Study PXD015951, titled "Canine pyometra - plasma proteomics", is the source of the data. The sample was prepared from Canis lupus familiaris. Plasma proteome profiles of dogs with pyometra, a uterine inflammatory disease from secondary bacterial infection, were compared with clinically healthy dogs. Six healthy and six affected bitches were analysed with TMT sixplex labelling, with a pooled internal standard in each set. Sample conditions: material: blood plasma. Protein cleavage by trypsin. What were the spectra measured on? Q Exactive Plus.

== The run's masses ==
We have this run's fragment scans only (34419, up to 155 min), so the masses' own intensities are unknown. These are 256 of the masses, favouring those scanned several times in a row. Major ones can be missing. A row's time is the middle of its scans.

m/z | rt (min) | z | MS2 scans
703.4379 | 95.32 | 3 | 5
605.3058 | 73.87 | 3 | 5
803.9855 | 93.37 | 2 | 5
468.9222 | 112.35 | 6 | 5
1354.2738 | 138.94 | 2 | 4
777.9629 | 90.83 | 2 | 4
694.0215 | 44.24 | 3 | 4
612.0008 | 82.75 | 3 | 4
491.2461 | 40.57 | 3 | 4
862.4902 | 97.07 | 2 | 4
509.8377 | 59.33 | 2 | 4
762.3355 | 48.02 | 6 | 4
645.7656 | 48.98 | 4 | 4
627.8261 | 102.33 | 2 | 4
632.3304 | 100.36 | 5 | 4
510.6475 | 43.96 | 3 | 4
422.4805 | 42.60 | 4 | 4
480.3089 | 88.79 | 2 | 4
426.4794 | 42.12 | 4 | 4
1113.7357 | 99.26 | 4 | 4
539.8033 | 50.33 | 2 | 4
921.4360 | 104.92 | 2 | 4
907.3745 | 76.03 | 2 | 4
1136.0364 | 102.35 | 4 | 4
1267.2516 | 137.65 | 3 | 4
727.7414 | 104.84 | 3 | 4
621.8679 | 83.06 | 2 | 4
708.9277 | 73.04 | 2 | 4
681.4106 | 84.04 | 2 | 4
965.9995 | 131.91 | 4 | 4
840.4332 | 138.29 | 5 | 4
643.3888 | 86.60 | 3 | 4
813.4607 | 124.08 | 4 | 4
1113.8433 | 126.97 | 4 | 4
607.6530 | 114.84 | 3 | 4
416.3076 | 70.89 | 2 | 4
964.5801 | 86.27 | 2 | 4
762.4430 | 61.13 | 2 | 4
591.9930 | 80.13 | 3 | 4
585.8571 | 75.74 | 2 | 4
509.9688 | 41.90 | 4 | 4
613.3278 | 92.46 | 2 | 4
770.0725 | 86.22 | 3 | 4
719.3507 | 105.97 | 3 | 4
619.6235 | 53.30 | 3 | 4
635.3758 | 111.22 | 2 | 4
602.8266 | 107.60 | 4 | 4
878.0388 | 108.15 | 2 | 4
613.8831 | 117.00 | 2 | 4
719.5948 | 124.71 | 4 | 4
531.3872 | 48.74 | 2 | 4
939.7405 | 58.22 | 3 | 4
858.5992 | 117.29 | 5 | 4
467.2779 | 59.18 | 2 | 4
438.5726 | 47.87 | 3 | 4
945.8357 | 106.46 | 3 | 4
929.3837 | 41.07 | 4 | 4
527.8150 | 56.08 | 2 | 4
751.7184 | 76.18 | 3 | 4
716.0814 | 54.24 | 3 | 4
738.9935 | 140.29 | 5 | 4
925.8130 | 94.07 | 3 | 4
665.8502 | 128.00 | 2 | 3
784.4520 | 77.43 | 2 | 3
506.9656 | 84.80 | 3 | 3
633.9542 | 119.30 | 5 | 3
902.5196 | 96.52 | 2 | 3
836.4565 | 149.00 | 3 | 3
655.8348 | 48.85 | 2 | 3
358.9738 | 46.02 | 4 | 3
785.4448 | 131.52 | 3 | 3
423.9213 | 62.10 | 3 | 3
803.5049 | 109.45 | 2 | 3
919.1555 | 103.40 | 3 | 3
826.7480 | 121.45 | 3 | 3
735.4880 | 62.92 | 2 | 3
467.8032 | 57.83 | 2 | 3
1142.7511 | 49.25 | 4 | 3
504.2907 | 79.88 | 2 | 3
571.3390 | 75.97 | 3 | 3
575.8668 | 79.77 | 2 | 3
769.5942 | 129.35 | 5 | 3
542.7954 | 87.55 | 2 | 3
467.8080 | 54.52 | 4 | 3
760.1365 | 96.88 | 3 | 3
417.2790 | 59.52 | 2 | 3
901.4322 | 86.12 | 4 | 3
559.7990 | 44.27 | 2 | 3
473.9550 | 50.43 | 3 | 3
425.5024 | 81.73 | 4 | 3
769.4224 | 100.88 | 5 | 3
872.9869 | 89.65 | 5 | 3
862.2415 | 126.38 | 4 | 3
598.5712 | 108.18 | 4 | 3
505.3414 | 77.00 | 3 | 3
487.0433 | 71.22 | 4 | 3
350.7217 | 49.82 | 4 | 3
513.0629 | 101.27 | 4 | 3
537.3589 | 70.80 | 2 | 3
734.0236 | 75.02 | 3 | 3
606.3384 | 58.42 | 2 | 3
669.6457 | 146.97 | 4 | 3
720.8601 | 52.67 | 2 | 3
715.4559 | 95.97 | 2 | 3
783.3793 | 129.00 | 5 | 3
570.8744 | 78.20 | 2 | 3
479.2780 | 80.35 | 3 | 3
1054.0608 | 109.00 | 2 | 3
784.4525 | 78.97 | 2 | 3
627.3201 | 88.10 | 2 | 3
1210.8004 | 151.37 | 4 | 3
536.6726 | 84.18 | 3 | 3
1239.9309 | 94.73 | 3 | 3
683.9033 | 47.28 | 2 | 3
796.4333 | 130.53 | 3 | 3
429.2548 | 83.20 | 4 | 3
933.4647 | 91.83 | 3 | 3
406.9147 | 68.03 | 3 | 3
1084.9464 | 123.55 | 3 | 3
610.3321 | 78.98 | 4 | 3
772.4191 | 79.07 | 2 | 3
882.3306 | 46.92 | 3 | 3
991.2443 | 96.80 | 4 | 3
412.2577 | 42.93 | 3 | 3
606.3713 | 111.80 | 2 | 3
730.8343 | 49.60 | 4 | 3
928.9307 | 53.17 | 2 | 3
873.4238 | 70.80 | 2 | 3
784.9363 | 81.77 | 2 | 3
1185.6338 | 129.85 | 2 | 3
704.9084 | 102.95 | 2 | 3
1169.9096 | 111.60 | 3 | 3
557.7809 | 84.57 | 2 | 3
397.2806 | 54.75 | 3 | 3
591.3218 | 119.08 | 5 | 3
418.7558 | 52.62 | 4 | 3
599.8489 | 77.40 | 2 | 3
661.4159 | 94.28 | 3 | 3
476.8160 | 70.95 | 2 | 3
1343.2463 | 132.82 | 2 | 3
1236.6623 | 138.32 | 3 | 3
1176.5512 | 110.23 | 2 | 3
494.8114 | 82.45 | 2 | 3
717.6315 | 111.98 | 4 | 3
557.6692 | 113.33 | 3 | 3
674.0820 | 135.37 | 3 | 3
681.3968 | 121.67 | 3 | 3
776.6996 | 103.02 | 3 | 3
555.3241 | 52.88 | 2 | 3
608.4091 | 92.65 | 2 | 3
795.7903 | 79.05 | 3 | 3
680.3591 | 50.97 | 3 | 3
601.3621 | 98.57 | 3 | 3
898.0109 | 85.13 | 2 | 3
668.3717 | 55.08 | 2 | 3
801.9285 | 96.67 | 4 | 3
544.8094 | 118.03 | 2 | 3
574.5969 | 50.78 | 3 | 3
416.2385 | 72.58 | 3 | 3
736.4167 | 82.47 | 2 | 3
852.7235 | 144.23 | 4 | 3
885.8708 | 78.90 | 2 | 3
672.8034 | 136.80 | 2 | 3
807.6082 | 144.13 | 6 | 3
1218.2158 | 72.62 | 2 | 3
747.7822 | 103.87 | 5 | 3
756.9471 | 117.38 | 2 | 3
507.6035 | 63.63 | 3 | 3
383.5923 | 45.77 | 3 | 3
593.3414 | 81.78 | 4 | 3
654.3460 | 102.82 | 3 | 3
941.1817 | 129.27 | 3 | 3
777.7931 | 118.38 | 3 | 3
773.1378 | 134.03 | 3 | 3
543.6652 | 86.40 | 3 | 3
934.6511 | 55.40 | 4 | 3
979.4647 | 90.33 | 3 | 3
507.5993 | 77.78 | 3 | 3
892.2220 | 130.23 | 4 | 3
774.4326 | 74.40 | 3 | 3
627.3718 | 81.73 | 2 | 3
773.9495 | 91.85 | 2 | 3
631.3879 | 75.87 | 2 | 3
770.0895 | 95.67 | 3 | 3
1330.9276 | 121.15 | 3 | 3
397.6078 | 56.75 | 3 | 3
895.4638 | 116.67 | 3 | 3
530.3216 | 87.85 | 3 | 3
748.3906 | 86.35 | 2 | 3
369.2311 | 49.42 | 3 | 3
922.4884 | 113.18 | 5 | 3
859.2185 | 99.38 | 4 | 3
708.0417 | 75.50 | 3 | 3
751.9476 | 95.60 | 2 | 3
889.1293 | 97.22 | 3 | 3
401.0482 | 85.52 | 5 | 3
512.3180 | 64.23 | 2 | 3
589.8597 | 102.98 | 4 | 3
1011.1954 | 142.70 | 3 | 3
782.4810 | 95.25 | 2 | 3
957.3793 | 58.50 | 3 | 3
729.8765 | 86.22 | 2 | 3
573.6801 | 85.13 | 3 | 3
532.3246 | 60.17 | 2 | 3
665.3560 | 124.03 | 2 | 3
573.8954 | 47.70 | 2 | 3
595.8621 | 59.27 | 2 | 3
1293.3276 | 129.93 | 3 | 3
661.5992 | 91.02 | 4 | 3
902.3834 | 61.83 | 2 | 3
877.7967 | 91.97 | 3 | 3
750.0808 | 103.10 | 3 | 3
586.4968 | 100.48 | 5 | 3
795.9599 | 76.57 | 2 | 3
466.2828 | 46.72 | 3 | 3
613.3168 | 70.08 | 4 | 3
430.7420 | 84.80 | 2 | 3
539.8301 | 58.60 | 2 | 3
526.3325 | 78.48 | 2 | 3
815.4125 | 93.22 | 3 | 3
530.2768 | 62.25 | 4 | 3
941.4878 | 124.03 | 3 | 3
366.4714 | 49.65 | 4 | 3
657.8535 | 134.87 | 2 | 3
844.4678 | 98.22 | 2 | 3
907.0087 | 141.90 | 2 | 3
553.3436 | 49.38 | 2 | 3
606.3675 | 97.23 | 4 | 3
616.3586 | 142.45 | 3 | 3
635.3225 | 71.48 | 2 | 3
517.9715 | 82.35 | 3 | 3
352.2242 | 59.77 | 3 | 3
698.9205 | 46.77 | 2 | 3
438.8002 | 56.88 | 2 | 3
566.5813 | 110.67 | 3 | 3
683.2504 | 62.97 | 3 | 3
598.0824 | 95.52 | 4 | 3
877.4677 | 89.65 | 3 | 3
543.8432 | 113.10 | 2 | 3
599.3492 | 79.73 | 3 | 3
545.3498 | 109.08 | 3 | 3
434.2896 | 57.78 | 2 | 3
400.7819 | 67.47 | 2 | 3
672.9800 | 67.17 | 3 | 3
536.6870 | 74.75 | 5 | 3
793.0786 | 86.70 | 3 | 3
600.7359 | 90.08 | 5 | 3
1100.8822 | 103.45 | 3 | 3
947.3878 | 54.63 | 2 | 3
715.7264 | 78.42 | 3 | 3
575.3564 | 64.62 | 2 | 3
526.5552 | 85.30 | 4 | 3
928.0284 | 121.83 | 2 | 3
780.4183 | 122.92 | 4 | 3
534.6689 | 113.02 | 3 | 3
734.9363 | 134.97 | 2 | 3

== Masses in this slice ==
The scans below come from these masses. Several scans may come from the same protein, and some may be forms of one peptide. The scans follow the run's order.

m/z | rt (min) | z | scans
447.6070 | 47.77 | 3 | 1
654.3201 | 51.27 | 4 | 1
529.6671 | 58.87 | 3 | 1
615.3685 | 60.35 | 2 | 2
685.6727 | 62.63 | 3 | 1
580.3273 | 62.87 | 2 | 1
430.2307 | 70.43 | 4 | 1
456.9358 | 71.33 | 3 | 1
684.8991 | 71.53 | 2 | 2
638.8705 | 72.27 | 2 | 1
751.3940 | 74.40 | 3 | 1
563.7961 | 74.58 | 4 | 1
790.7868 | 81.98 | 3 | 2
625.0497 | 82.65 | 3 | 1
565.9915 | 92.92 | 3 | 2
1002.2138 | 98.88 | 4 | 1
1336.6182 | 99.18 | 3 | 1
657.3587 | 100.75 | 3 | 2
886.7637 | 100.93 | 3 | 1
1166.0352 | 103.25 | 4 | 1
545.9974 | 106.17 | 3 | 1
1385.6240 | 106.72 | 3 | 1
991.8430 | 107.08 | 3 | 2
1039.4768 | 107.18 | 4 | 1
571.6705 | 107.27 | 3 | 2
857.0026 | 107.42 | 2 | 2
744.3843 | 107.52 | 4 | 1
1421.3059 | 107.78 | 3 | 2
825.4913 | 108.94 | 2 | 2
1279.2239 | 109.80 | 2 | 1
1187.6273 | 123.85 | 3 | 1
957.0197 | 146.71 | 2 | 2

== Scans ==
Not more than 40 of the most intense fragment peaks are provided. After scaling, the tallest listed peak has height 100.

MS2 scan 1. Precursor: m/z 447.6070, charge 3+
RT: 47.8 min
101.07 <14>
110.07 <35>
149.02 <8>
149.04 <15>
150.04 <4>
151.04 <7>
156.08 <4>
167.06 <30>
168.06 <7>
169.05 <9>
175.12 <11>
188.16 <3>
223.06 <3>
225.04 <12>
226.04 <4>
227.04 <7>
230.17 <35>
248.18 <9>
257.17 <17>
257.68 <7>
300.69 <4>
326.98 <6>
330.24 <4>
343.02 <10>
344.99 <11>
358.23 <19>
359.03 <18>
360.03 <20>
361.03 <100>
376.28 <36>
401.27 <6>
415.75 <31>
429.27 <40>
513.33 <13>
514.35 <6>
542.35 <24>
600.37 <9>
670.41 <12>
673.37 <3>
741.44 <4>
Peak identities: immonium Q (101.07) | immonium H (110.07) | tag ion (230.17) | y2++ (257.17) | y3++ (300.69) | a1 (330.24) | b1 (358.23) | y1 (376.28) | a2 (401.27) | b2 (429.27) | y2 (513.33) | b3 (542.35) | y3 (600.37) | b4 (670.41) | b5 (741.44)
Best candidate: (+229.16)-QAIQASHK(+229.16)
Conf.: very strong, 99%

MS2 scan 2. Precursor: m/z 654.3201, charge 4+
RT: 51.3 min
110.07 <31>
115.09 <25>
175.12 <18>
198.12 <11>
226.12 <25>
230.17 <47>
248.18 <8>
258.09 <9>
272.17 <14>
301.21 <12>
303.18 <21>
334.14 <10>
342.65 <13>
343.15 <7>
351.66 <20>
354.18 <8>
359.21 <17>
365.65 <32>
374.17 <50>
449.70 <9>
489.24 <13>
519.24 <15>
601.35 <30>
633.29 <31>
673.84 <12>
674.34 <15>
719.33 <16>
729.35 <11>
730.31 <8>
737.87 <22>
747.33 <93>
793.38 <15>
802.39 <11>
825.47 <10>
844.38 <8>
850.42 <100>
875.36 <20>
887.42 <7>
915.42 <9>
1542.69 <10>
Peak identities: y1 (175.12) | internal PQ-CO (198.12) | internal PQ (226.12) | tag ion (230.17) | internal PC(+57.02) (258.09) | y2 (303.18) | internal PQQ (354.18) | b1 (359.21) | y4 (489.24) | b2 (519.24) | b3 (633.29) | y10++ (673.84) | y10++ isotope (674.34) | a4 (719.33) | y11-NH3++ (729.35) | b4-NH3 (730.31) | y11++ (737.87) | b4 (747.33) | y12-NH3++ (793.38) | internal PQQGGK(+229.16) (825.47) | b5 (844.38) | y13++ (850.42) | y7 (875.36) | a6 (887.42) | b6 (915.42)
Best candidate: (+229.16)-EC(+57.02)NNPAPQQGGK(+229.16)PC(+57.02)EGEQR
Conf.: very strong, 99%

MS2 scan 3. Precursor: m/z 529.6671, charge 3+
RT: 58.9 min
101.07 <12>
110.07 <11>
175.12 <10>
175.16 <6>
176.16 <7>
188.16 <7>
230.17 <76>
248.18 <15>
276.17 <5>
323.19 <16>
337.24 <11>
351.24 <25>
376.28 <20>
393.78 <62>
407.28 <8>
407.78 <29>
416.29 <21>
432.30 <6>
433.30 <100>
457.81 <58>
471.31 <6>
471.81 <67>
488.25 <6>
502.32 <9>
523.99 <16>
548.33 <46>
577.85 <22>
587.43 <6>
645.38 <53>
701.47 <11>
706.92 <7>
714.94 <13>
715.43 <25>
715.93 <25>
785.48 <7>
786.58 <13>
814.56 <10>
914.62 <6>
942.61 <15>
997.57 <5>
Peak identities: immonium Q (101.07) | tag ion (230.17) | y4++ (323.19) | b3++ (351.24) | y1 (376.28) | b4++ (407.78) | y2 (433.30) | b5++ (471.81) | precursor-NH3+++ (523.99) | y3 (548.33) | b7++ (577.85) | b1 (587.43) | y4 (645.38) | b3 (701.47) | b4 (814.56) | a5 (914.62) | b5 (942.61)
Best candidate: (+229.16)-K(+229.16)GGLQPN(+0.98)GK(+229.16)
Conf.: very strong, 99%

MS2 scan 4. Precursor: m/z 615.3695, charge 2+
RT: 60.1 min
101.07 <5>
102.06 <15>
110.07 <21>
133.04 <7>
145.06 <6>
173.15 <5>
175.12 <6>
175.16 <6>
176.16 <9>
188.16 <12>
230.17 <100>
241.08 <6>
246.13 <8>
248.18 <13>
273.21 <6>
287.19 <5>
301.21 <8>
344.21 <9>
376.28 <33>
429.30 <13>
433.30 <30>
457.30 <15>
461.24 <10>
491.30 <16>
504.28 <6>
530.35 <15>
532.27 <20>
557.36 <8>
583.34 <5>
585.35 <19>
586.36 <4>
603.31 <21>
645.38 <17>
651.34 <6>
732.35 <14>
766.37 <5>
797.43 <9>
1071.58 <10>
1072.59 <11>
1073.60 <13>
Relative to scan 3, the neutral mass is about 357.26 Da lighter. The peaks in common include scan 3's y1, y2 and y4. Shifted by that mass: that scan's b3 to 344.21 (b2 here), b4 to 457.30 (b3 here), b5 to 585.35 (b4 here).
Peak identities: immonium Q (101.07) | tag ion (230.17) | b1 (287.19) | b2 (344.21) | y1 (376.28) | a3 (429.30) | y2 (433.30) | b3 (457.30) | a4 (557.36) | b4 (585.35) | y4 (645.38) | b6 (797.43)
Best candidate: (+229.16)-GGLQPN(+0.98)GK(+229.16)
Conf.: very strong, 98%

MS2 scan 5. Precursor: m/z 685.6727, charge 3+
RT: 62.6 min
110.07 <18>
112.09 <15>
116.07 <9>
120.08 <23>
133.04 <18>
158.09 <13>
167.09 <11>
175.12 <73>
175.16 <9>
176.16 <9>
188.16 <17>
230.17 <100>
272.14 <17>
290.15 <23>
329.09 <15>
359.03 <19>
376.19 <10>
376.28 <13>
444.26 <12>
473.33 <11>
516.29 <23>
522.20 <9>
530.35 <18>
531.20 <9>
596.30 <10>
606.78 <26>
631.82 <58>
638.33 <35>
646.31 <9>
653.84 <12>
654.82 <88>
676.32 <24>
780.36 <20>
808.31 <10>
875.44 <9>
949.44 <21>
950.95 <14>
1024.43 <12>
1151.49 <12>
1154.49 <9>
Peak identities: immonium R-NH3 (112.09) | immonium F (120.08) | y1-NH3 (158.09) | y1 (175.12) | tag ion (230.17) | y2-NH3 (272.14) | y3 (376.19) | b2 (444.26) | b5++ (516.29) | b7++ (638.33) | y6 (780.36) | y8 (1024.43)
Best candidate: (+229.16)-VDK(+229.16)DDEDFQESNR
Conf.: strong, 90%

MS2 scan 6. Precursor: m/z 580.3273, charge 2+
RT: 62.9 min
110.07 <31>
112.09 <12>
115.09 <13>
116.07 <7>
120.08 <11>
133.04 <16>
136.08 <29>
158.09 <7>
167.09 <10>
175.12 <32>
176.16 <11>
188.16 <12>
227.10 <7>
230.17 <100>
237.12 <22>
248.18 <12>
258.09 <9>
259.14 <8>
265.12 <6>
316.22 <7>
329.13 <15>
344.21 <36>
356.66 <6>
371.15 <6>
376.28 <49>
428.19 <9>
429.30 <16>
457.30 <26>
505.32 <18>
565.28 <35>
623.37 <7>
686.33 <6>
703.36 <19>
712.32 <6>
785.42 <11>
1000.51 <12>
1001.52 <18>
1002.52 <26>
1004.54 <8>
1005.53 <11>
Peak identities: immonium R-NH3 (112.09) | immonium C(cam) (133.04) | y1-NH3 (158.09) | y1 (175.12) | tag ion (230.17) | y2-NH3 (259.14) | a1 (316.22) | internal PC(+57.02)A (329.13) | b1 (344.21) | internal PC(+57.02)AV (428.19) | a2 (429.30) | b2 (457.30) | y6-NH3 (686.33) | y6 (703.36) | b5 (785.42)
Best candidate: (+229.16)-NIPC(+57.02)AVTR
Conf.: moderate, 65%

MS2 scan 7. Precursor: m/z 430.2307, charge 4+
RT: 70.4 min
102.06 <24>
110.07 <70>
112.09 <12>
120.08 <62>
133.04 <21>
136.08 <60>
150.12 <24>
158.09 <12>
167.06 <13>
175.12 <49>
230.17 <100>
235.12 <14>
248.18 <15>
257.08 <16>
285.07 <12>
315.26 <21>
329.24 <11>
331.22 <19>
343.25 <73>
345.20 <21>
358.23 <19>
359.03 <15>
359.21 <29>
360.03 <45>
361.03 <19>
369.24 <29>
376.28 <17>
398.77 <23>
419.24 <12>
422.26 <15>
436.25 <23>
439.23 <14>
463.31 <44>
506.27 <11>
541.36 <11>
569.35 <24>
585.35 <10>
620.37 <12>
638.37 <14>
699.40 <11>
Peak identities: no assignments
Best candidate: no reliable match

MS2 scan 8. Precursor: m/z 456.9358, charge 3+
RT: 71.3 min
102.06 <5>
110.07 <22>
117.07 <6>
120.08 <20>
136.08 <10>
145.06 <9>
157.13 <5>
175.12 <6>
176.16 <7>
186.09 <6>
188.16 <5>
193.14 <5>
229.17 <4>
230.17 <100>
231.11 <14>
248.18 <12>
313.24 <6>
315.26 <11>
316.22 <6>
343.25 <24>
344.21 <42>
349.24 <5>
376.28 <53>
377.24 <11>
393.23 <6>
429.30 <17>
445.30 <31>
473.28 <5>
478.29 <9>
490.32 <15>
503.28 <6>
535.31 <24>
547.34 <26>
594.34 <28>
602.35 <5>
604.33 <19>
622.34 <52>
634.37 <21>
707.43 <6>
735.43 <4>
Peak identities: immonium F (120.08) | tag ion (230.17) | a1 (349.24) | y1 (376.28) | b1 (377.24) | b2 (478.29) | y2 (490.32) | b3 (535.31) | y3 (547.34) | a4 (594.34) | b4-H2O (604.33) | b4 (622.34) | y4 (634.37)
Best candidate: (+229.16)-FTGSISGNK(+229.16)
Conf.: very strong, 99%

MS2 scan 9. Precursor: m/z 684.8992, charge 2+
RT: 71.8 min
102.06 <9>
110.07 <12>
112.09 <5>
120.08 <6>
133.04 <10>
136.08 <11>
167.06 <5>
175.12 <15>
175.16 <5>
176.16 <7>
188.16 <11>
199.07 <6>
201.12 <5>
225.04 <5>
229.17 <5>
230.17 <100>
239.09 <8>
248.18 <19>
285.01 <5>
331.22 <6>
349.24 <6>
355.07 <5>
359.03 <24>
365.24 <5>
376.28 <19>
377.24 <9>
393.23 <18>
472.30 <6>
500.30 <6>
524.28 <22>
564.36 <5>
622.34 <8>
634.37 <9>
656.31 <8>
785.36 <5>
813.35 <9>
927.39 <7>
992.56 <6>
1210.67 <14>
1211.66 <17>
Same neutral mass as scan 8, in a different charge state and at about the same time. Shared peaks include scan 8's b1, b4, y1 and y4.
Peak identities: immonium F (120.08) | tag ion (230.17) | a1 (349.24) | y1 (376.28) | b1 (377.24) | b4 (622.34) | y4 (634.37) | y8 (992.56)
Best candidate: (+229.16)-FTGSISGNK(+229.16)
Conf.: strong, 90%

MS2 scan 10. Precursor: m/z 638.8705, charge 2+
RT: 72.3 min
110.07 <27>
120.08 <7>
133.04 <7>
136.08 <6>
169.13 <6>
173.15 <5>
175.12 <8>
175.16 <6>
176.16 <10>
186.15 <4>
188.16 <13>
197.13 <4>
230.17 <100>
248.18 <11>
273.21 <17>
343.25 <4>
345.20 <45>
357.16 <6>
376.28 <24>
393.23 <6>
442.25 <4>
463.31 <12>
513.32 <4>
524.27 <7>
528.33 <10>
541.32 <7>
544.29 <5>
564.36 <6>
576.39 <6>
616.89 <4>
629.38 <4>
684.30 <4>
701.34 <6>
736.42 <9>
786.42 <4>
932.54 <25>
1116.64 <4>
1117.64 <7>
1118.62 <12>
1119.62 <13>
Peak identities: immonium C(cam) (133.04) | tag ion (230.17) | b1 (345.20) | internal PVC(+57.02) (357.16) | y1 (376.28) | b2 (442.25) | y2 (463.31) | a3 (513.32) | b3 (541.32) | y3 (576.39) | b4 (701.34) | y4 (736.42) | y6 (932.54)
Best candidate: (+229.16)-DPVC(+57.02)LSK(+229.16)
Conf.: very strong, 99%

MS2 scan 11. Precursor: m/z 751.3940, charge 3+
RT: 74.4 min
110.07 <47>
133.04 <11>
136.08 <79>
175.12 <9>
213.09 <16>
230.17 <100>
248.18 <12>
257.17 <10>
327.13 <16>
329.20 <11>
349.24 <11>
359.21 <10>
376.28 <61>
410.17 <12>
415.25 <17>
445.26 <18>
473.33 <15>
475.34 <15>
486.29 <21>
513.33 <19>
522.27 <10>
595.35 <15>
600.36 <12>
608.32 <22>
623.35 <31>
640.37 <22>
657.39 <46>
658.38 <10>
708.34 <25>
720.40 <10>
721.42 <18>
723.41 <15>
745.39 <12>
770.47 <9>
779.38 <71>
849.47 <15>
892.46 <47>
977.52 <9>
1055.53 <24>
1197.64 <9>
Peak identities: immonium H (110.07) | immonium Y (136.08) | internal PD (213.09) | tag ion (230.17) | y2++ (257.17) | internal PDN (327.13) | y4++ (329.20) | b1 (359.21) | y1 (376.28) | y2 (513.33) | b2 (522.27) | y3 (600.36) | y4 (657.39) | b4 (708.34) | precursor-H2O+++ (745.39) | y5 (770.47) | b5 (779.38) | b6 (892.46) | b7 (1055.53) | y9 (1197.64)
Best candidate: (+229.16)-EYEGAIYPDNTIGSHK(+229.16)
Conf.: very strong, 99%

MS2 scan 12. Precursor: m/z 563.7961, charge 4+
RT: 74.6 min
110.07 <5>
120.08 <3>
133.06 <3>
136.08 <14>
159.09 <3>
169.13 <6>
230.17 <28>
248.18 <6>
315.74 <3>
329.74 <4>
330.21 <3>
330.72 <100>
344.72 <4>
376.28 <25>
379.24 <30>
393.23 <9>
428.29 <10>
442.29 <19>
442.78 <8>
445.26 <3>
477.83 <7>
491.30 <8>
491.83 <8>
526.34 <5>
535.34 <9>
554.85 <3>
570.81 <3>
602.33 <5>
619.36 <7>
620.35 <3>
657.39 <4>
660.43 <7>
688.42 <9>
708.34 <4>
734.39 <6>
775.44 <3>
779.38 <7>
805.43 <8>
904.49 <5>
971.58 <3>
The same neutral mass as scan 11, at another charge and at about the same time. Shared peaks include that scan's b4, b5, y1 and y4.
Peak identities: immonium H (110.07) | immonium Y (136.08) | tag ion (230.17) | y1 (376.28) | y4 (657.39) | b4 (708.34) | b5 (779.38)
Best candidate: (+229.16)-EYEGAIYPDNTIGSHK(+229.16)
Conf.: strong, 90%

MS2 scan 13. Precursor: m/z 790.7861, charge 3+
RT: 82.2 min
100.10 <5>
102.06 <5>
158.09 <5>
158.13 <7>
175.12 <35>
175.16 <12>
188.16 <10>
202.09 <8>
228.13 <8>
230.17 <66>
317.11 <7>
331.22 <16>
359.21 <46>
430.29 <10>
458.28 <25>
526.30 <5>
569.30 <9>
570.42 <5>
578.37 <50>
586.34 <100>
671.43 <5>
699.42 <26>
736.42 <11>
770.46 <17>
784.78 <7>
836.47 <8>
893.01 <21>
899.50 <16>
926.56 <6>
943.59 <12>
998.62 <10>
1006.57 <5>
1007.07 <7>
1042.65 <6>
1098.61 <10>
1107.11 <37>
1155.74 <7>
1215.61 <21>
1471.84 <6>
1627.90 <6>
Peak identities: no assignments
Best candidate: no reliable match

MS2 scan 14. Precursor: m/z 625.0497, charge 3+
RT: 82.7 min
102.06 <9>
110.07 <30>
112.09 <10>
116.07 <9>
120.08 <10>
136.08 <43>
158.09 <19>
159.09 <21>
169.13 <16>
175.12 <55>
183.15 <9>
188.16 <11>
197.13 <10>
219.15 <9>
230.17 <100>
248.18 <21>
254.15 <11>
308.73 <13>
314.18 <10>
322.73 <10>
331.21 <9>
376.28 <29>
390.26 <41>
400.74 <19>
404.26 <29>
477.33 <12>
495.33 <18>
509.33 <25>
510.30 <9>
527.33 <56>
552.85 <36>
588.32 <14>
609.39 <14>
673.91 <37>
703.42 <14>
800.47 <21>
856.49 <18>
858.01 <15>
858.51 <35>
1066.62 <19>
Peak identities: immonium E (102.06) | immonium R-NH3 (112.09) | immonium Y (136.08) | y1-NH3 (158.09) | internal PV-CO (169.13) | y1 (175.12) | internal PV (197.13) | tag ion (230.17) | internal PVG (254.15) | y3-NH3 (314.18) | b2++ (322.73) | y3 (331.21) | b3++ (404.26) | b5++ (509.33) | y5-NH3 (510.30) | y5 (527.33) | b6++ (552.85) | b7++ (609.39) | b8++ (673.91) | b11++ (800.47) | y8 (856.49) | y10 (1066.62)
Best candidate: (+229.16)-GK(+229.16)YPLSIEPVGVR
Conf.: very strong, 99%

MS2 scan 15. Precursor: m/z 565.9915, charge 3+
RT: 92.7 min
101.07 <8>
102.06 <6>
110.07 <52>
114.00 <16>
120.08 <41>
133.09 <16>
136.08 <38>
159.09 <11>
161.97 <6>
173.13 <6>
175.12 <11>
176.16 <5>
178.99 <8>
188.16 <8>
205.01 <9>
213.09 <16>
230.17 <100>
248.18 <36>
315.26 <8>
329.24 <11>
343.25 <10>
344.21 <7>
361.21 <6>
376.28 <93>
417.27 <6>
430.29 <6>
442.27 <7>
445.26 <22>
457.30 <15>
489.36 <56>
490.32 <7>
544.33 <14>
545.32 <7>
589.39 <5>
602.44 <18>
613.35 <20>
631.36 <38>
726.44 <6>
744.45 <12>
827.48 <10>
Peak identities: immonium F (120.08) | tag ion (230.17) | b1 (361.21) | y1 (376.28) | y2 (490.32) | y3 (589.39)
Best candidate: (+229.16)-MFTTAPDLVNK(+229.16) at M+1
Conf.: very weak, 30%

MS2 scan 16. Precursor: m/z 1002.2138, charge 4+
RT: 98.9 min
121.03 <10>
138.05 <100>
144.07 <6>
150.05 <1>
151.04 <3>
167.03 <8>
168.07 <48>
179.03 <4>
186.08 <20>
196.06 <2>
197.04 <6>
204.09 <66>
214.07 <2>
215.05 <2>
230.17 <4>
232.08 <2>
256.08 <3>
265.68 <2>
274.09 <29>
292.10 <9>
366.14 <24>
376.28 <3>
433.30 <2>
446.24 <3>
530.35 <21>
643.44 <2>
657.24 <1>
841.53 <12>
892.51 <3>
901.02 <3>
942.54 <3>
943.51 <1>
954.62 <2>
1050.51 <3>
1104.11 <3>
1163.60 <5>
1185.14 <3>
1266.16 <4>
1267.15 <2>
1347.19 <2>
Peak identities: oxonium HexNAc fragment (138.05) | oxonium HexNAc fragment (144.07) | oxonium HexNAc-2H2O (168.07) | oxonium HexNAc-H2O (186.08) | oxonium HexNAc (204.09) | tag ion (230.17) | y3++ (265.68) | oxonium NeuAc-H2O (274.09) | oxonium NeuAc (292.10) | oxonium HexHexNAc (366.14) | y1 (376.28) | y2 (433.30) | b2 (446.24) | y3 (530.35) | y4 (643.44) | oxonium HexHexNAcNeuAc (657.24) | y6 (841.53) | Y0++ (901.02) | y7 (954.62) | Y2++ (1104.11) | Y3++ (1185.14) | Y4++ (1266.16) | Y5++ (1347.19)
Best candidate: (+229.16)-TDN(+2204.77)STVIPTLPGK(+229.16)
Conf.: strong, 90%

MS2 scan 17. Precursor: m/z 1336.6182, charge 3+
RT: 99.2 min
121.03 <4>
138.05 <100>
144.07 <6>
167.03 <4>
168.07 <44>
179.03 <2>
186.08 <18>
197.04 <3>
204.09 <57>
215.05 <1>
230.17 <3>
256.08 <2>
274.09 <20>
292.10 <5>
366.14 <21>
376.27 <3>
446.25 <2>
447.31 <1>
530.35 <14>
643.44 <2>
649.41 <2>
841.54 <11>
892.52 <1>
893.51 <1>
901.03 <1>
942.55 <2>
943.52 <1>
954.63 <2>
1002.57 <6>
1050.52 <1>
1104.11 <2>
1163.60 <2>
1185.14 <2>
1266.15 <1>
Peak identities: oxonium HexNAc fragment (138.05) | oxonium HexNAc fragment (144.07) | oxonium HexNAc-2H2O (168.07) | oxonium HexNAc-H2O (186.08) | oxonium HexNAc (204.09) | tag ion (230.17) | oxonium NeuAc-H2O (274.09) | oxonium NeuAc (292.10) | oxonium HexHexNAc (366.14) | y1 (376.27) | b2 (446.25) | y3 (530.35) | y4 (643.44) | y6 (841.54) | Y0++ (901.03) | y7 (954.63) | Y1++ (1002.57) | Y2++ (1104.11) | Y3++ (1185.14) | Y4++ (1266.15)
Best candidate: (+229.16)-TDN(+2204.77)STVIPTLPGK(+229.16) at M+2
Conf.: strong, 90%

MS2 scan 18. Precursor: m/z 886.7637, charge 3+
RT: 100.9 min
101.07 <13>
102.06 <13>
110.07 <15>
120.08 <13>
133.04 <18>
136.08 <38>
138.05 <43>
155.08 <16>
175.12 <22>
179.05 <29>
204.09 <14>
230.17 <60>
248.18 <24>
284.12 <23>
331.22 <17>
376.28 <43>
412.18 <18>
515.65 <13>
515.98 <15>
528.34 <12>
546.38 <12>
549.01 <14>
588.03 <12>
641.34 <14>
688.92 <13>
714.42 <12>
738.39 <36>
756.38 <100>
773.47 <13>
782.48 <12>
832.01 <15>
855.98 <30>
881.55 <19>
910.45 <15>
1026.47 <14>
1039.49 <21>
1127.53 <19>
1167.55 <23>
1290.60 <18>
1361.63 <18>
Peak identities: no assignments
Best candidate: none found

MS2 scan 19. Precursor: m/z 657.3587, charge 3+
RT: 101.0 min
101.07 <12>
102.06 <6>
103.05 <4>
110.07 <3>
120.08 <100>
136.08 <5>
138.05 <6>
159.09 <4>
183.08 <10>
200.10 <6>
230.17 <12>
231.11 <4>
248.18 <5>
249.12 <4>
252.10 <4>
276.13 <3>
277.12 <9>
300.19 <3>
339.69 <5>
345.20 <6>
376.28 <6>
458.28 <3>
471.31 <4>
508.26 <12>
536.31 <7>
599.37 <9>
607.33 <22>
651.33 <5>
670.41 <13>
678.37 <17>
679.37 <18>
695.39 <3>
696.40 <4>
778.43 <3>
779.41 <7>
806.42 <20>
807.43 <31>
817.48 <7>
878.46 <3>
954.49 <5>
Peak identities: immonium Q (101.07) | immonium F (120.08) | tag ion (230.17) | y1 (376.28) | b3 (471.31) | y2 (536.31) | b4 (599.37) | y3 (651.33) | b5 (670.41) | b6 (817.48) | y5 (878.46)
Best candidate: (+229.16)-AGLQAFFQVQDC(+57.02)K(+229.16)
Conf.: very strong, 99%

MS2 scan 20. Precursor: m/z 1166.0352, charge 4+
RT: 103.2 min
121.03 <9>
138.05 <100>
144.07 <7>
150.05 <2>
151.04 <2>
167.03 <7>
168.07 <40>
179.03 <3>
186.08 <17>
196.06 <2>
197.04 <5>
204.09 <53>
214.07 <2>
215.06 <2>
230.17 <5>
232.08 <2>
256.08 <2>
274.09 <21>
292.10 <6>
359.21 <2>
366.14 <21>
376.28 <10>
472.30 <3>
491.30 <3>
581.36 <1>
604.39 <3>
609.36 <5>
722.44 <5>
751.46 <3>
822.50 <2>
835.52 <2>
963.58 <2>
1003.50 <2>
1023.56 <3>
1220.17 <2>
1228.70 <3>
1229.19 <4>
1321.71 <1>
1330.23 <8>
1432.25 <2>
Peak identities: oxonium HexNAc fragment (138.05) | oxonium HexNAc fragment (144.07) | oxonium HexNAc-2H2O (168.07) | oxonium HexNAc-H2O (186.08) | oxonium HexNAc (204.09) | tag ion (230.17) | oxonium NeuAc-H2O (274.09) | oxonium NeuAc (292.10) | b1 (359.21) | oxonium HexHexNAc (366.14) | y1 (376.28) | b2 (472.30) | y2 (491.30) | a3 (581.36) | y3 (604.39) | b3 (609.36) | b4 (722.44) | y4 (751.46) | y5 (822.50) | b5 (835.52) | b6 (963.58) | y7 (1023.56) | Y0++ (1228.70) | Y1++ (1330.23)
Best candidate: (+229.16)-ELHLLQEQN(+2204.77)VSNAFLDK(+229.16)
Conf.: strong, 90%

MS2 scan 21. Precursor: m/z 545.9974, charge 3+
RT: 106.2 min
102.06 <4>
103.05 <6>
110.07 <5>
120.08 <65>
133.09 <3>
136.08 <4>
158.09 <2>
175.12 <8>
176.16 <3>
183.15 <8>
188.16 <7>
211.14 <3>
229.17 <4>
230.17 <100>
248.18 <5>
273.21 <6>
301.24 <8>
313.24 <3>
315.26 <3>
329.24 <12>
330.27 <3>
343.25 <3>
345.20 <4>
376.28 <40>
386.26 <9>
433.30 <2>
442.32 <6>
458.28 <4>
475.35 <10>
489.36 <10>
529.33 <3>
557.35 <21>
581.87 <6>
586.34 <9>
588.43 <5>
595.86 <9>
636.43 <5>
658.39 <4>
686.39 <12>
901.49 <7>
Peak identities: immonium F (120.08) | tag ion (230.17) | b1 (345.20) | y1 (376.28) | b2 (458.28) | y2 (489.36) | b3 (586.34) | y3 (636.43) | b6 (901.49)
Best candidate: (+229.16)-DLQLSDVFLK(+229.16)
Conf.: strong, 85%

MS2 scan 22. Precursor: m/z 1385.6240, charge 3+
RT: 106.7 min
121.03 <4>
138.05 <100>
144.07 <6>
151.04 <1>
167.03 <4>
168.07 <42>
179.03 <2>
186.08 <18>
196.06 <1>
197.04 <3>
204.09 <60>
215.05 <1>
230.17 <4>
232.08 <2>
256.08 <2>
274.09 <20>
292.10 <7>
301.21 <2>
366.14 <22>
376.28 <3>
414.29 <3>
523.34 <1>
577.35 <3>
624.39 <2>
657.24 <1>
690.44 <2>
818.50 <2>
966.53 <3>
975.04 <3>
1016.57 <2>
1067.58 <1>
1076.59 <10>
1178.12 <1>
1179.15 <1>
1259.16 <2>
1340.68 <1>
Peak identities: oxonium HexNAc fragment (138.05) | oxonium HexNAc fragment (144.07) | oxonium HexNAc-2H2O (168.07) | oxonium HexNAc-H2O (186.08) | oxonium HexNAc (204.09) | tag ion (230.17) | oxonium NeuAc-H2O (274.09) | oxonium NeuAc (292.10) | b1 (301.21) | oxonium HexHexNAc (366.14) | y1 (376.28) | b2 (414.29) | y2 (523.34) | b3 (577.35) | y3 (624.39) | oxonium HexHexNAcNeuAc (657.24) | b4 (690.44) | b5 (818.50) | Y0++ (975.04) | Y1++ (1076.59) | Y2++ (1178.12) | Y3++ (1259.16)
Best candidate: (+229.16)-ALYLQYTN(+2204.77)ETFK(+229.16) at M+1
Conf.: strong, 90%

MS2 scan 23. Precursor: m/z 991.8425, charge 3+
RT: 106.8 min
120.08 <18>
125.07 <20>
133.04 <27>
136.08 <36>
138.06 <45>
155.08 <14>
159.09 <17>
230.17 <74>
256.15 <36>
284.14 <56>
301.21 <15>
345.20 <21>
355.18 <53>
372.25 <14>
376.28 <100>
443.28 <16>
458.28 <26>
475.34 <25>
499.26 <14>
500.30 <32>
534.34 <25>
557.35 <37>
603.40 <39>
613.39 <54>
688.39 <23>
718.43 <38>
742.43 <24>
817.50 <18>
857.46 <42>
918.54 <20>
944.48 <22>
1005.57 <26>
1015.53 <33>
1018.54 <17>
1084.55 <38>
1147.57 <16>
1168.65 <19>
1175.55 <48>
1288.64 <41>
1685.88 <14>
Peak identities: immonium C(cam) (133.04) | immonium Y (136.08) | immonium W (159.09) | tag ion (230.17) | internal PW-CO (256.15) | internal PW (284.14) | b1 (301.21) | internal PWA (355.18) | b2 (372.25) | y1 (376.28) | b3 (443.28) | y2 (475.34) | b4 (500.30) | y3 (603.40) | b5 (613.39) | y4 (718.43) | b6 (742.43) | y5 (817.50) | b7 (857.46) | y6 (918.54) | b8 (944.48) | y7 (1005.57) | b9 (1015.53) | a10 (1147.57) | y8 (1168.65) | b10 (1175.55) | b11 (1288.64) | y12 (1685.88)
Best candidate: (+229.16)-AAAGIEDSAC(+57.02)IPWAYYSTVDQVK(+229.16)
Conf.: very strong, 99%

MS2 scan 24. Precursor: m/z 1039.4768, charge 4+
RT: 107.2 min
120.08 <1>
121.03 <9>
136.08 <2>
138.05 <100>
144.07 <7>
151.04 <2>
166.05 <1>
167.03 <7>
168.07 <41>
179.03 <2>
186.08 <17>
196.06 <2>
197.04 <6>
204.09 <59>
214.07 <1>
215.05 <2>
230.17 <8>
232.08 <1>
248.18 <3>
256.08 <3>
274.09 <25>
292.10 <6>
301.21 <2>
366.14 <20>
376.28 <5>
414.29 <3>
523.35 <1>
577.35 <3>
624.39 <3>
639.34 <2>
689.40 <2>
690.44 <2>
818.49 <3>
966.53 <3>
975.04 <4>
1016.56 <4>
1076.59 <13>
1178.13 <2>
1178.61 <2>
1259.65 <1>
Peak identities: immonium F (120.08) | immonium Y (136.08) | oxonium HexNAc fragment (138.05) | oxonium HexNAc fragment (144.07) | oxonium HexNAc-2H2O (168.07) | oxonium HexNAc-H2O (186.08) | oxonium HexNAc (204.09) | tag ion (230.17) | oxonium NeuAc-H2O (274.09) | oxonium NeuAc (292.10) | b1 (301.21) | oxonium HexHexNAc (366.14) | y1 (376.28) | b2 (414.29) | y2 (523.35) | b3 (577.35) | y3 (624.39) | b4 (690.44) | b5 (818.49) | Y0++ (975.04) | Y1++ (1076.59) | Y2++ (1178.13) | y8 (1259.65)
Best candidate: (+229.16)-ALYLQYTNETFK(+229.16) carrying about 2206 Da of N-glycan of unsettled composition
Conf.: strong, 90%

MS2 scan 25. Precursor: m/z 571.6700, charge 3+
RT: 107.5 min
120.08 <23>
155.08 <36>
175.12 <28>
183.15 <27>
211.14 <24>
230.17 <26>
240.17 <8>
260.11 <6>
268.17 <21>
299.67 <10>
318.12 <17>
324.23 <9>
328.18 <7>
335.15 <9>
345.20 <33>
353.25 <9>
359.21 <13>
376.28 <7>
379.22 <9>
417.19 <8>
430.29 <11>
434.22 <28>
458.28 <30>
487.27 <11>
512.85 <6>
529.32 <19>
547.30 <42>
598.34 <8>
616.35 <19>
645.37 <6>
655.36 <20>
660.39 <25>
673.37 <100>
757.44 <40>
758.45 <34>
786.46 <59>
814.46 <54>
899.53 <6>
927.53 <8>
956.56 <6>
Peak identities: internal GP (155.08) | y1 (175.12) | internal PL-CO (183.15) | internal PL (211.14) | tag ion (230.17) | internal VC(+57.02) (260.11) | internal IGP (268.17) | y2-NH3 (318.12) | internal PLI (324.23) | y2 (335.15) | b1 (345.20) | y6++ (379.22) | y3-NH3 (417.19) | a2 (430.29) | y3 (434.22) | b2 (458.28) | b3 (529.32) | y4 (547.30) | b4-H2O (598.34) | b4 (616.35) | b5-H2O (655.36) | y5 (660.39) | b5 (673.37) | y6 (757.44) | b6 (786.46) | y7 (814.46) | b7 (899.53) | b8 (956.56)
Best candidate: (+229.16)-DIASGLIGPLIVC(+57.02)R
Conf.: very strong, 99%

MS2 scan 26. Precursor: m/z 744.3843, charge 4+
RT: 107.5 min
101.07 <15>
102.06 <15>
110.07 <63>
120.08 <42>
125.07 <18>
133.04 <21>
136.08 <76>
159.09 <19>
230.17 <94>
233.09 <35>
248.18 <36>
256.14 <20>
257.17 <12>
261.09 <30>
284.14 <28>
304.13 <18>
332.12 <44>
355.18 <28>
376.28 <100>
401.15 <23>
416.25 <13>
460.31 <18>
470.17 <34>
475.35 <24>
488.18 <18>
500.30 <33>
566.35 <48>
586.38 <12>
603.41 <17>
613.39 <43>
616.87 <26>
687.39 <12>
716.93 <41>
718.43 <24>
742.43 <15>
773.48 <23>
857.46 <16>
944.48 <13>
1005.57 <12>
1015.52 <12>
Peak identities: immonium Q (101.07) | immonium E (102.06) | immonium C(cam) (133.04) | immonium Y (136.08) | immonium W (159.09) | tag ion (230.17) | internal PWA (355.18) | y1 (376.28) | y2 (475.35) | b4 (500.30) | y3-NH3 (586.38) | y3 (603.41) | b5 (613.39) | y4 (718.43) | b6 (742.43) | b7 (857.46) | b8 (944.48) | y7 (1005.57) | b9 (1015.52)
Best candidate: (+229.16)-AAAGIEDSAC(+57.02)IPWAYYSTVDQVK(+229.16) at M+1
Conf.: very strong, 99%

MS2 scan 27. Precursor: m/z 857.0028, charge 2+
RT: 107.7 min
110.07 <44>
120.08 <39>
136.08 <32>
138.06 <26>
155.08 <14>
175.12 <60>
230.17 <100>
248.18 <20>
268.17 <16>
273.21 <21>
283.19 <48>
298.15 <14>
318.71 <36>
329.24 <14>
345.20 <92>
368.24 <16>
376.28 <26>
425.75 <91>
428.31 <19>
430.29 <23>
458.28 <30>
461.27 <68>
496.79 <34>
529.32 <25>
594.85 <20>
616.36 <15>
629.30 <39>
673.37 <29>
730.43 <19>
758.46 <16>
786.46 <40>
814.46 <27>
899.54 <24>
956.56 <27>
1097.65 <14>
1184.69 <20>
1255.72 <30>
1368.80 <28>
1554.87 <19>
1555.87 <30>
The same neutral mass as scan 25, at another charge and at about the same time. Recurring here: scan 25's b3, b4, b5, b6, b7, b8, y1 and y7.
Peak identities: y1 (175.12) | tag ion (230.17) | internal IGP (268.17) | b1 (345.20) | a2 (430.29) | b2 (458.28) | b3 (529.32) | b4 (616.36) | b5 (673.37) | a6 (758.46) | b6 (786.46) | y7 (814.46) | b7 (899.54) | b8 (956.56) | y10 (1097.65) | y11 (1184.69) | y12 (1255.72) | y13 (1368.80)
Best candidate: (+229.16)-DIASGLIGPLIVC(+57.02)R
Conf.: very strong, 99%

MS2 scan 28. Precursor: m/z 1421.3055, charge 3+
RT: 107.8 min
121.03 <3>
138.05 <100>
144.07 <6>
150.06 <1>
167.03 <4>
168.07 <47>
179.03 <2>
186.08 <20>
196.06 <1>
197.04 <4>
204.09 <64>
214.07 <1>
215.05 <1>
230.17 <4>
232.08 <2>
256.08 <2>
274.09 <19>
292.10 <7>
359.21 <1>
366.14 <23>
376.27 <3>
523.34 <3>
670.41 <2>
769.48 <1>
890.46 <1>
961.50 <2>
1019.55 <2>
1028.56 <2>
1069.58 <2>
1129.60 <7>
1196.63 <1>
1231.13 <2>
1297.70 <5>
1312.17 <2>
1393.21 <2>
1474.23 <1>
Peak identities: oxonium HexNAc fragment (138.05) | oxonium HexNAc fragment (144.07) | oxonium HexNAc-2H2O (168.07) | oxonium HexNAc-H2O (186.08) | oxonium HexNAc (204.09) | tag ion (230.17) | oxonium NeuAc-H2O (274.09) | oxonium NeuAc (292.10) | b1 (359.21) | oxonium HexHexNAc (366.14) | y1 (376.27) | y2 (523.34) | y3 (670.41) | y4 (769.48) | Y1++ (1129.60) | Y2++ (1231.13) | y10 (1297.70) | Y3++ (1312.17) | Y5++ (1474.23)
Best candidate: (+229.16)-EN(+2204.77)LTAPGSASEVFFK(+229.16) at M+2
Conf.: strong, 90%

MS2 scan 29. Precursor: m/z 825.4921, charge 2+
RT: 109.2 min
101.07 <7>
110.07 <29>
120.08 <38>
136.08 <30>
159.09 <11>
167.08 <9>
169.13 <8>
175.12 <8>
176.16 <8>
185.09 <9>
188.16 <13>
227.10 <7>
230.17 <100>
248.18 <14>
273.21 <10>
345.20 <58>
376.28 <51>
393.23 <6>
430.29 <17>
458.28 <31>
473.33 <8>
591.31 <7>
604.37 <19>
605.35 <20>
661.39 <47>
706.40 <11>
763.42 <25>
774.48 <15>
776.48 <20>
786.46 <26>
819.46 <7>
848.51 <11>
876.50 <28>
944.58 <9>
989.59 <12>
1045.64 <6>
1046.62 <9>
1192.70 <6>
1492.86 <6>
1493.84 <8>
Peak identities: immonium F (120.08) | tag ion (230.17) | b1 (345.20) | y1 (376.28) | a2 (430.29) | b2 (458.28) | y3 (604.37) | b3 (605.35) | y4 (661.39) | b4 (706.40) | b5 (763.42) | y5 (774.48) | a6 (848.51) | b6 (876.50) | y7 (944.58) | b7 (989.59) | y8 (1045.64) | b8 (1046.62) | y9 (1192.70)
Best candidate: (+229.16)-DIFTGLIGPMK(+229.16)
Conf.: very strong, 99%

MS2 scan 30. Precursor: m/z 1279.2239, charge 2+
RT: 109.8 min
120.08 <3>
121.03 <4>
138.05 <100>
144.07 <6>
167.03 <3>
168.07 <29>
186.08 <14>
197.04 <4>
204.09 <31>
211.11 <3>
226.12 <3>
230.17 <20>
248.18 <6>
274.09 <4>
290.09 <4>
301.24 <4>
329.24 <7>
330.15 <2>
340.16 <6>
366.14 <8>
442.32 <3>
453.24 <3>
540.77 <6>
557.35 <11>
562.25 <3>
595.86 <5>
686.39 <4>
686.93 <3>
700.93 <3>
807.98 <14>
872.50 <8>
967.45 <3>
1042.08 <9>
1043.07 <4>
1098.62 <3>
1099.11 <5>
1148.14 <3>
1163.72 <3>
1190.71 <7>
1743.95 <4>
Peak identities: no assignments
Best candidate: not identified

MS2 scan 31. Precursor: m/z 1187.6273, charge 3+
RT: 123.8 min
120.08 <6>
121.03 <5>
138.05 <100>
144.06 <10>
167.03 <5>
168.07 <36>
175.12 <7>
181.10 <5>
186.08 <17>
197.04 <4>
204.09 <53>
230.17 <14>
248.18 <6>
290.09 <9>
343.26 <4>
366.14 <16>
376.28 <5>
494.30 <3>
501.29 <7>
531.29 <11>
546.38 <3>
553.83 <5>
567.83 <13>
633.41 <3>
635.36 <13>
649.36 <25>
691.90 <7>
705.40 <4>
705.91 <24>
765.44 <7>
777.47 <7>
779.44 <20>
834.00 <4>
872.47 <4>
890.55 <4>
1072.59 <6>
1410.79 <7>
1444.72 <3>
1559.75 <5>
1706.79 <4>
Peak identities: immonium F (120.08) | y1 (175.12) | tag ion (230.17) | b5++ (494.30) | b3 (501.29) | y4 (531.29) | b6++ (567.83) | b7++ (649.36) | b8++ (705.91) | b9++ (779.44) | y7 (872.47) | y9 (1072.59) | b8 (1410.79) | y12 (1444.72) | y13 (1559.75)
Best candidate: (+229.16)-GVDK(+229.16)EFYLFPTVFDENESLLLDENIR
Conf.: strong, 90%

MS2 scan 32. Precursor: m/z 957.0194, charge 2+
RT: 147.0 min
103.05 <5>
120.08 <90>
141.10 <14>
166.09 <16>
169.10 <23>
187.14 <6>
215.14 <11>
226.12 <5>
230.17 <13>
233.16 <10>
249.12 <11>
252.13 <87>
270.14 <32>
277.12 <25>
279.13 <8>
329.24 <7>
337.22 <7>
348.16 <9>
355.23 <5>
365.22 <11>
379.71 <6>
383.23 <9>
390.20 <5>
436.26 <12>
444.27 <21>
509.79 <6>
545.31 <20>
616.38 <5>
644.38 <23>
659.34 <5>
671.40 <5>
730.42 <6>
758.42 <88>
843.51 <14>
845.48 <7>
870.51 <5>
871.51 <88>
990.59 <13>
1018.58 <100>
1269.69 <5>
Peak identities: immonium F (120.08) | internal PA-CO (141.10) | y1 (166.09) | internal PA (169.10) | internal TL-CO (187.14) | internal TL (215.14) | tag ion (230.17) | internal FE-CO (249.12) | internal PAT-H2O (252.13) | internal PAT (270.14) | internal FE (277.12) | b1 (329.24) | y3-H2O (348.16) | internal PATL (383.23) | internal LFE (390.20) | b2 (444.27) | b3 (545.31) | a4 (616.38) | b4 (644.38) | internal PATLFE (659.34) | b5 (758.42) | a6 (843.51) | b6 (871.51) | a7 (990.59) | b7 (1018.58) | b10-H2O (1269.69)
Best candidate: (+229.16)-VDTVNLFPATLFEAF
Conf.: very strong, 99%

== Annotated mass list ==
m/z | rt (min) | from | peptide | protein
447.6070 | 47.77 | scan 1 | (+229.16)-QAIQASHK(+229.16) | Complement component C6 (A0A8I3MKJ7)
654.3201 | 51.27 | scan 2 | (+229.16)-EC(+57.02)NNPAPQQGGK(+229.16)PC(+57.02)EGEQR | Complement component C6 (A0A8I3MKJ7)
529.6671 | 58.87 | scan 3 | (+229.16)-K(+229.16)GGLQPN(+0.98)GK(+229.16) | Ceruloplasmin (A0A8C0MN86)
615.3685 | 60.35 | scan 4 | (+229.16)-GGLQPN(+0.98)GK(+229.16) | Ceruloplasmin (A0A8C0MN86)
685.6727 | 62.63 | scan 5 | (+229.16)-VDK(+229.16)DDEDFQESNR | Ceruloplasmin (A0A8C0MN86)
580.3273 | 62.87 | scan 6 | (+229.16)-NIPC(+57.02)AVTR (uncertain) | Complement component C6 (A0A8I3MKJ7), if the peptide is right
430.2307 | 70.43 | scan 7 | not assigned | -
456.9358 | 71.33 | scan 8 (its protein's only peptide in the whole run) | (+229.16)-FTGSISGNK(+229.16) | Ig-like domain-containing protein (A0A8C0P9H4) (rests on one peptide)
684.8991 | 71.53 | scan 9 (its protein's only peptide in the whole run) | (+229.16)-FTGSISGNK(+229.16) | Ig-like domain-containing protein (A0A8C0P9H4) (rests on one peptide)
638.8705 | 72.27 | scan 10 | (+229.16)-DPVC(+57.02)LSK(+229.16) | Ceruloplasmin (A0A8C0MN86)
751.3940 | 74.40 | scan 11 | (+229.16)-EYEGAIYPDNTIGSHK(+229.16) | Ceruloplasmin (A0A8C0MN86)
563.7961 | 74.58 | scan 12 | (+229.16)-EYEGAIYPDNTIGSHK(+229.16) | Ceruloplasmin (A0A8C0MN86)
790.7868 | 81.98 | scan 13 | not assigned | -
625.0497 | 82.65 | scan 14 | (+229.16)-GK(+229.16)YPLSIEPVGVR | Ceruloplasmin (A0A8C0MN86)
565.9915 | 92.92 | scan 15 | (+229.16)-MFTTAPDLVNK(+229.16) at M+1 (only a guess) | Ceruloplasmin (A0A8C0MN86), if the peptide is right
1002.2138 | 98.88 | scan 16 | (+229.16)-TDN(+2204.77)STVIPTLPGK(+229.16) | Ceruloplasmin (A0A8C0MN86)
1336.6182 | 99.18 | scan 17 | (+229.16)-TDN(+2204.77)STVIPTLPGK(+229.16) at M+2 | Ceruloplasmin (A0A8C0MN86)
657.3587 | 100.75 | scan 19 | (+229.16)-AGLQAFFQVQDC(+57.02)K(+229.16) | Ceruloplasmin (A0A8C0MN86)
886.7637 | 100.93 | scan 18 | not assigned | -
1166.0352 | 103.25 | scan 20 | (+229.16)-ELHLLQEQN(+2204.77)VSNAFLDK(+229.16) | Ceruloplasmin (A0A8C0MN86)
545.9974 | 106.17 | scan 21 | (+229.16)-DLQLSDVFLK(+229.16) | Complement component C6 (A0A8I3MKJ7)
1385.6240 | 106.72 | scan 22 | (+229.16)-ALYLQYTN(+2204.77)ETFK(+229.16) at M+1 | Ceruloplasmin (A0A8C0MN86)
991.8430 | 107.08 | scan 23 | (+229.16)-AAAGIEDSAC(+57.02)IPWAYYSTVDQVK(+229.16) | Ceruloplasmin (A0A8C0MN86)
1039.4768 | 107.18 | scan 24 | (+229.16)-ALYLQYTNETFK(+229.16) with an N-glycan of about 2206 Da, composition not settled | Ceruloplasmin (A0A8C0MN86)
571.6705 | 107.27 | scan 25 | (+229.16)-DIASGLIGPLIVC(+57.02)R | Ceruloplasmin (A0A8C0MN86)
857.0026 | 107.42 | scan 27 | (+229.16)-DIASGLIGPLIVC(+57.02)R | Ceruloplasmin (A0A8C0MN86)
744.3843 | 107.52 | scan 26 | (+229.16)-AAAGIEDSAC(+57.02)IPWAYYSTVDQVK(+229.16) at M+1 | Ceruloplasmin (A0A8C0MN86)
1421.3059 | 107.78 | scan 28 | (+229.16)-EN(+2204.77)LTAPGSASEVFFK(+229.16) at M+2 | Ceruloplasmin (A0A8C0MN86)
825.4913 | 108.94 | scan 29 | (+229.16)-DIFTGLIGPMK(+229.16) | Ceruloplasmin (A0A8C0MN86)
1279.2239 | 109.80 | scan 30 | not assigned | -
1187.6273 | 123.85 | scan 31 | (+229.16)-GVDK(+229.16)EFYLFPTVFDENESLLLDENIR | Ceruloplasmin (A0A8C0MN86)
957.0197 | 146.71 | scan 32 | (+229.16)-VDTVNLFPATLFEAF | Ceruloplasmin (A0A8C0MN86)

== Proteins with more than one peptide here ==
- Scans 1, 2 and 21: 3 peptides of Complement component C6 (C6, A0A8I3MKJ7). These scans cover residues 323-330, 353-362 and 610-628 of its 956 residues. Scan 6 may belong here too.
- Scans 3, 4, 5, 10, 11, 12, 14, 16, 17, 19, 20, 22, 23, 24, 25, 26, 27, 28, 29, 31 and 32: 16 peptides of Ceruloplasmin (A0A8C0MN86). These scans cover residues 70-81, 129-144, 188-201, 246-258, 311-325, 346-358, 396-410, 469-481, 531-537, 548-558, 562-570, 573-598, 754-770, 841-853 and 865-887 of its 1065 residues. Scan 15 may belong here too.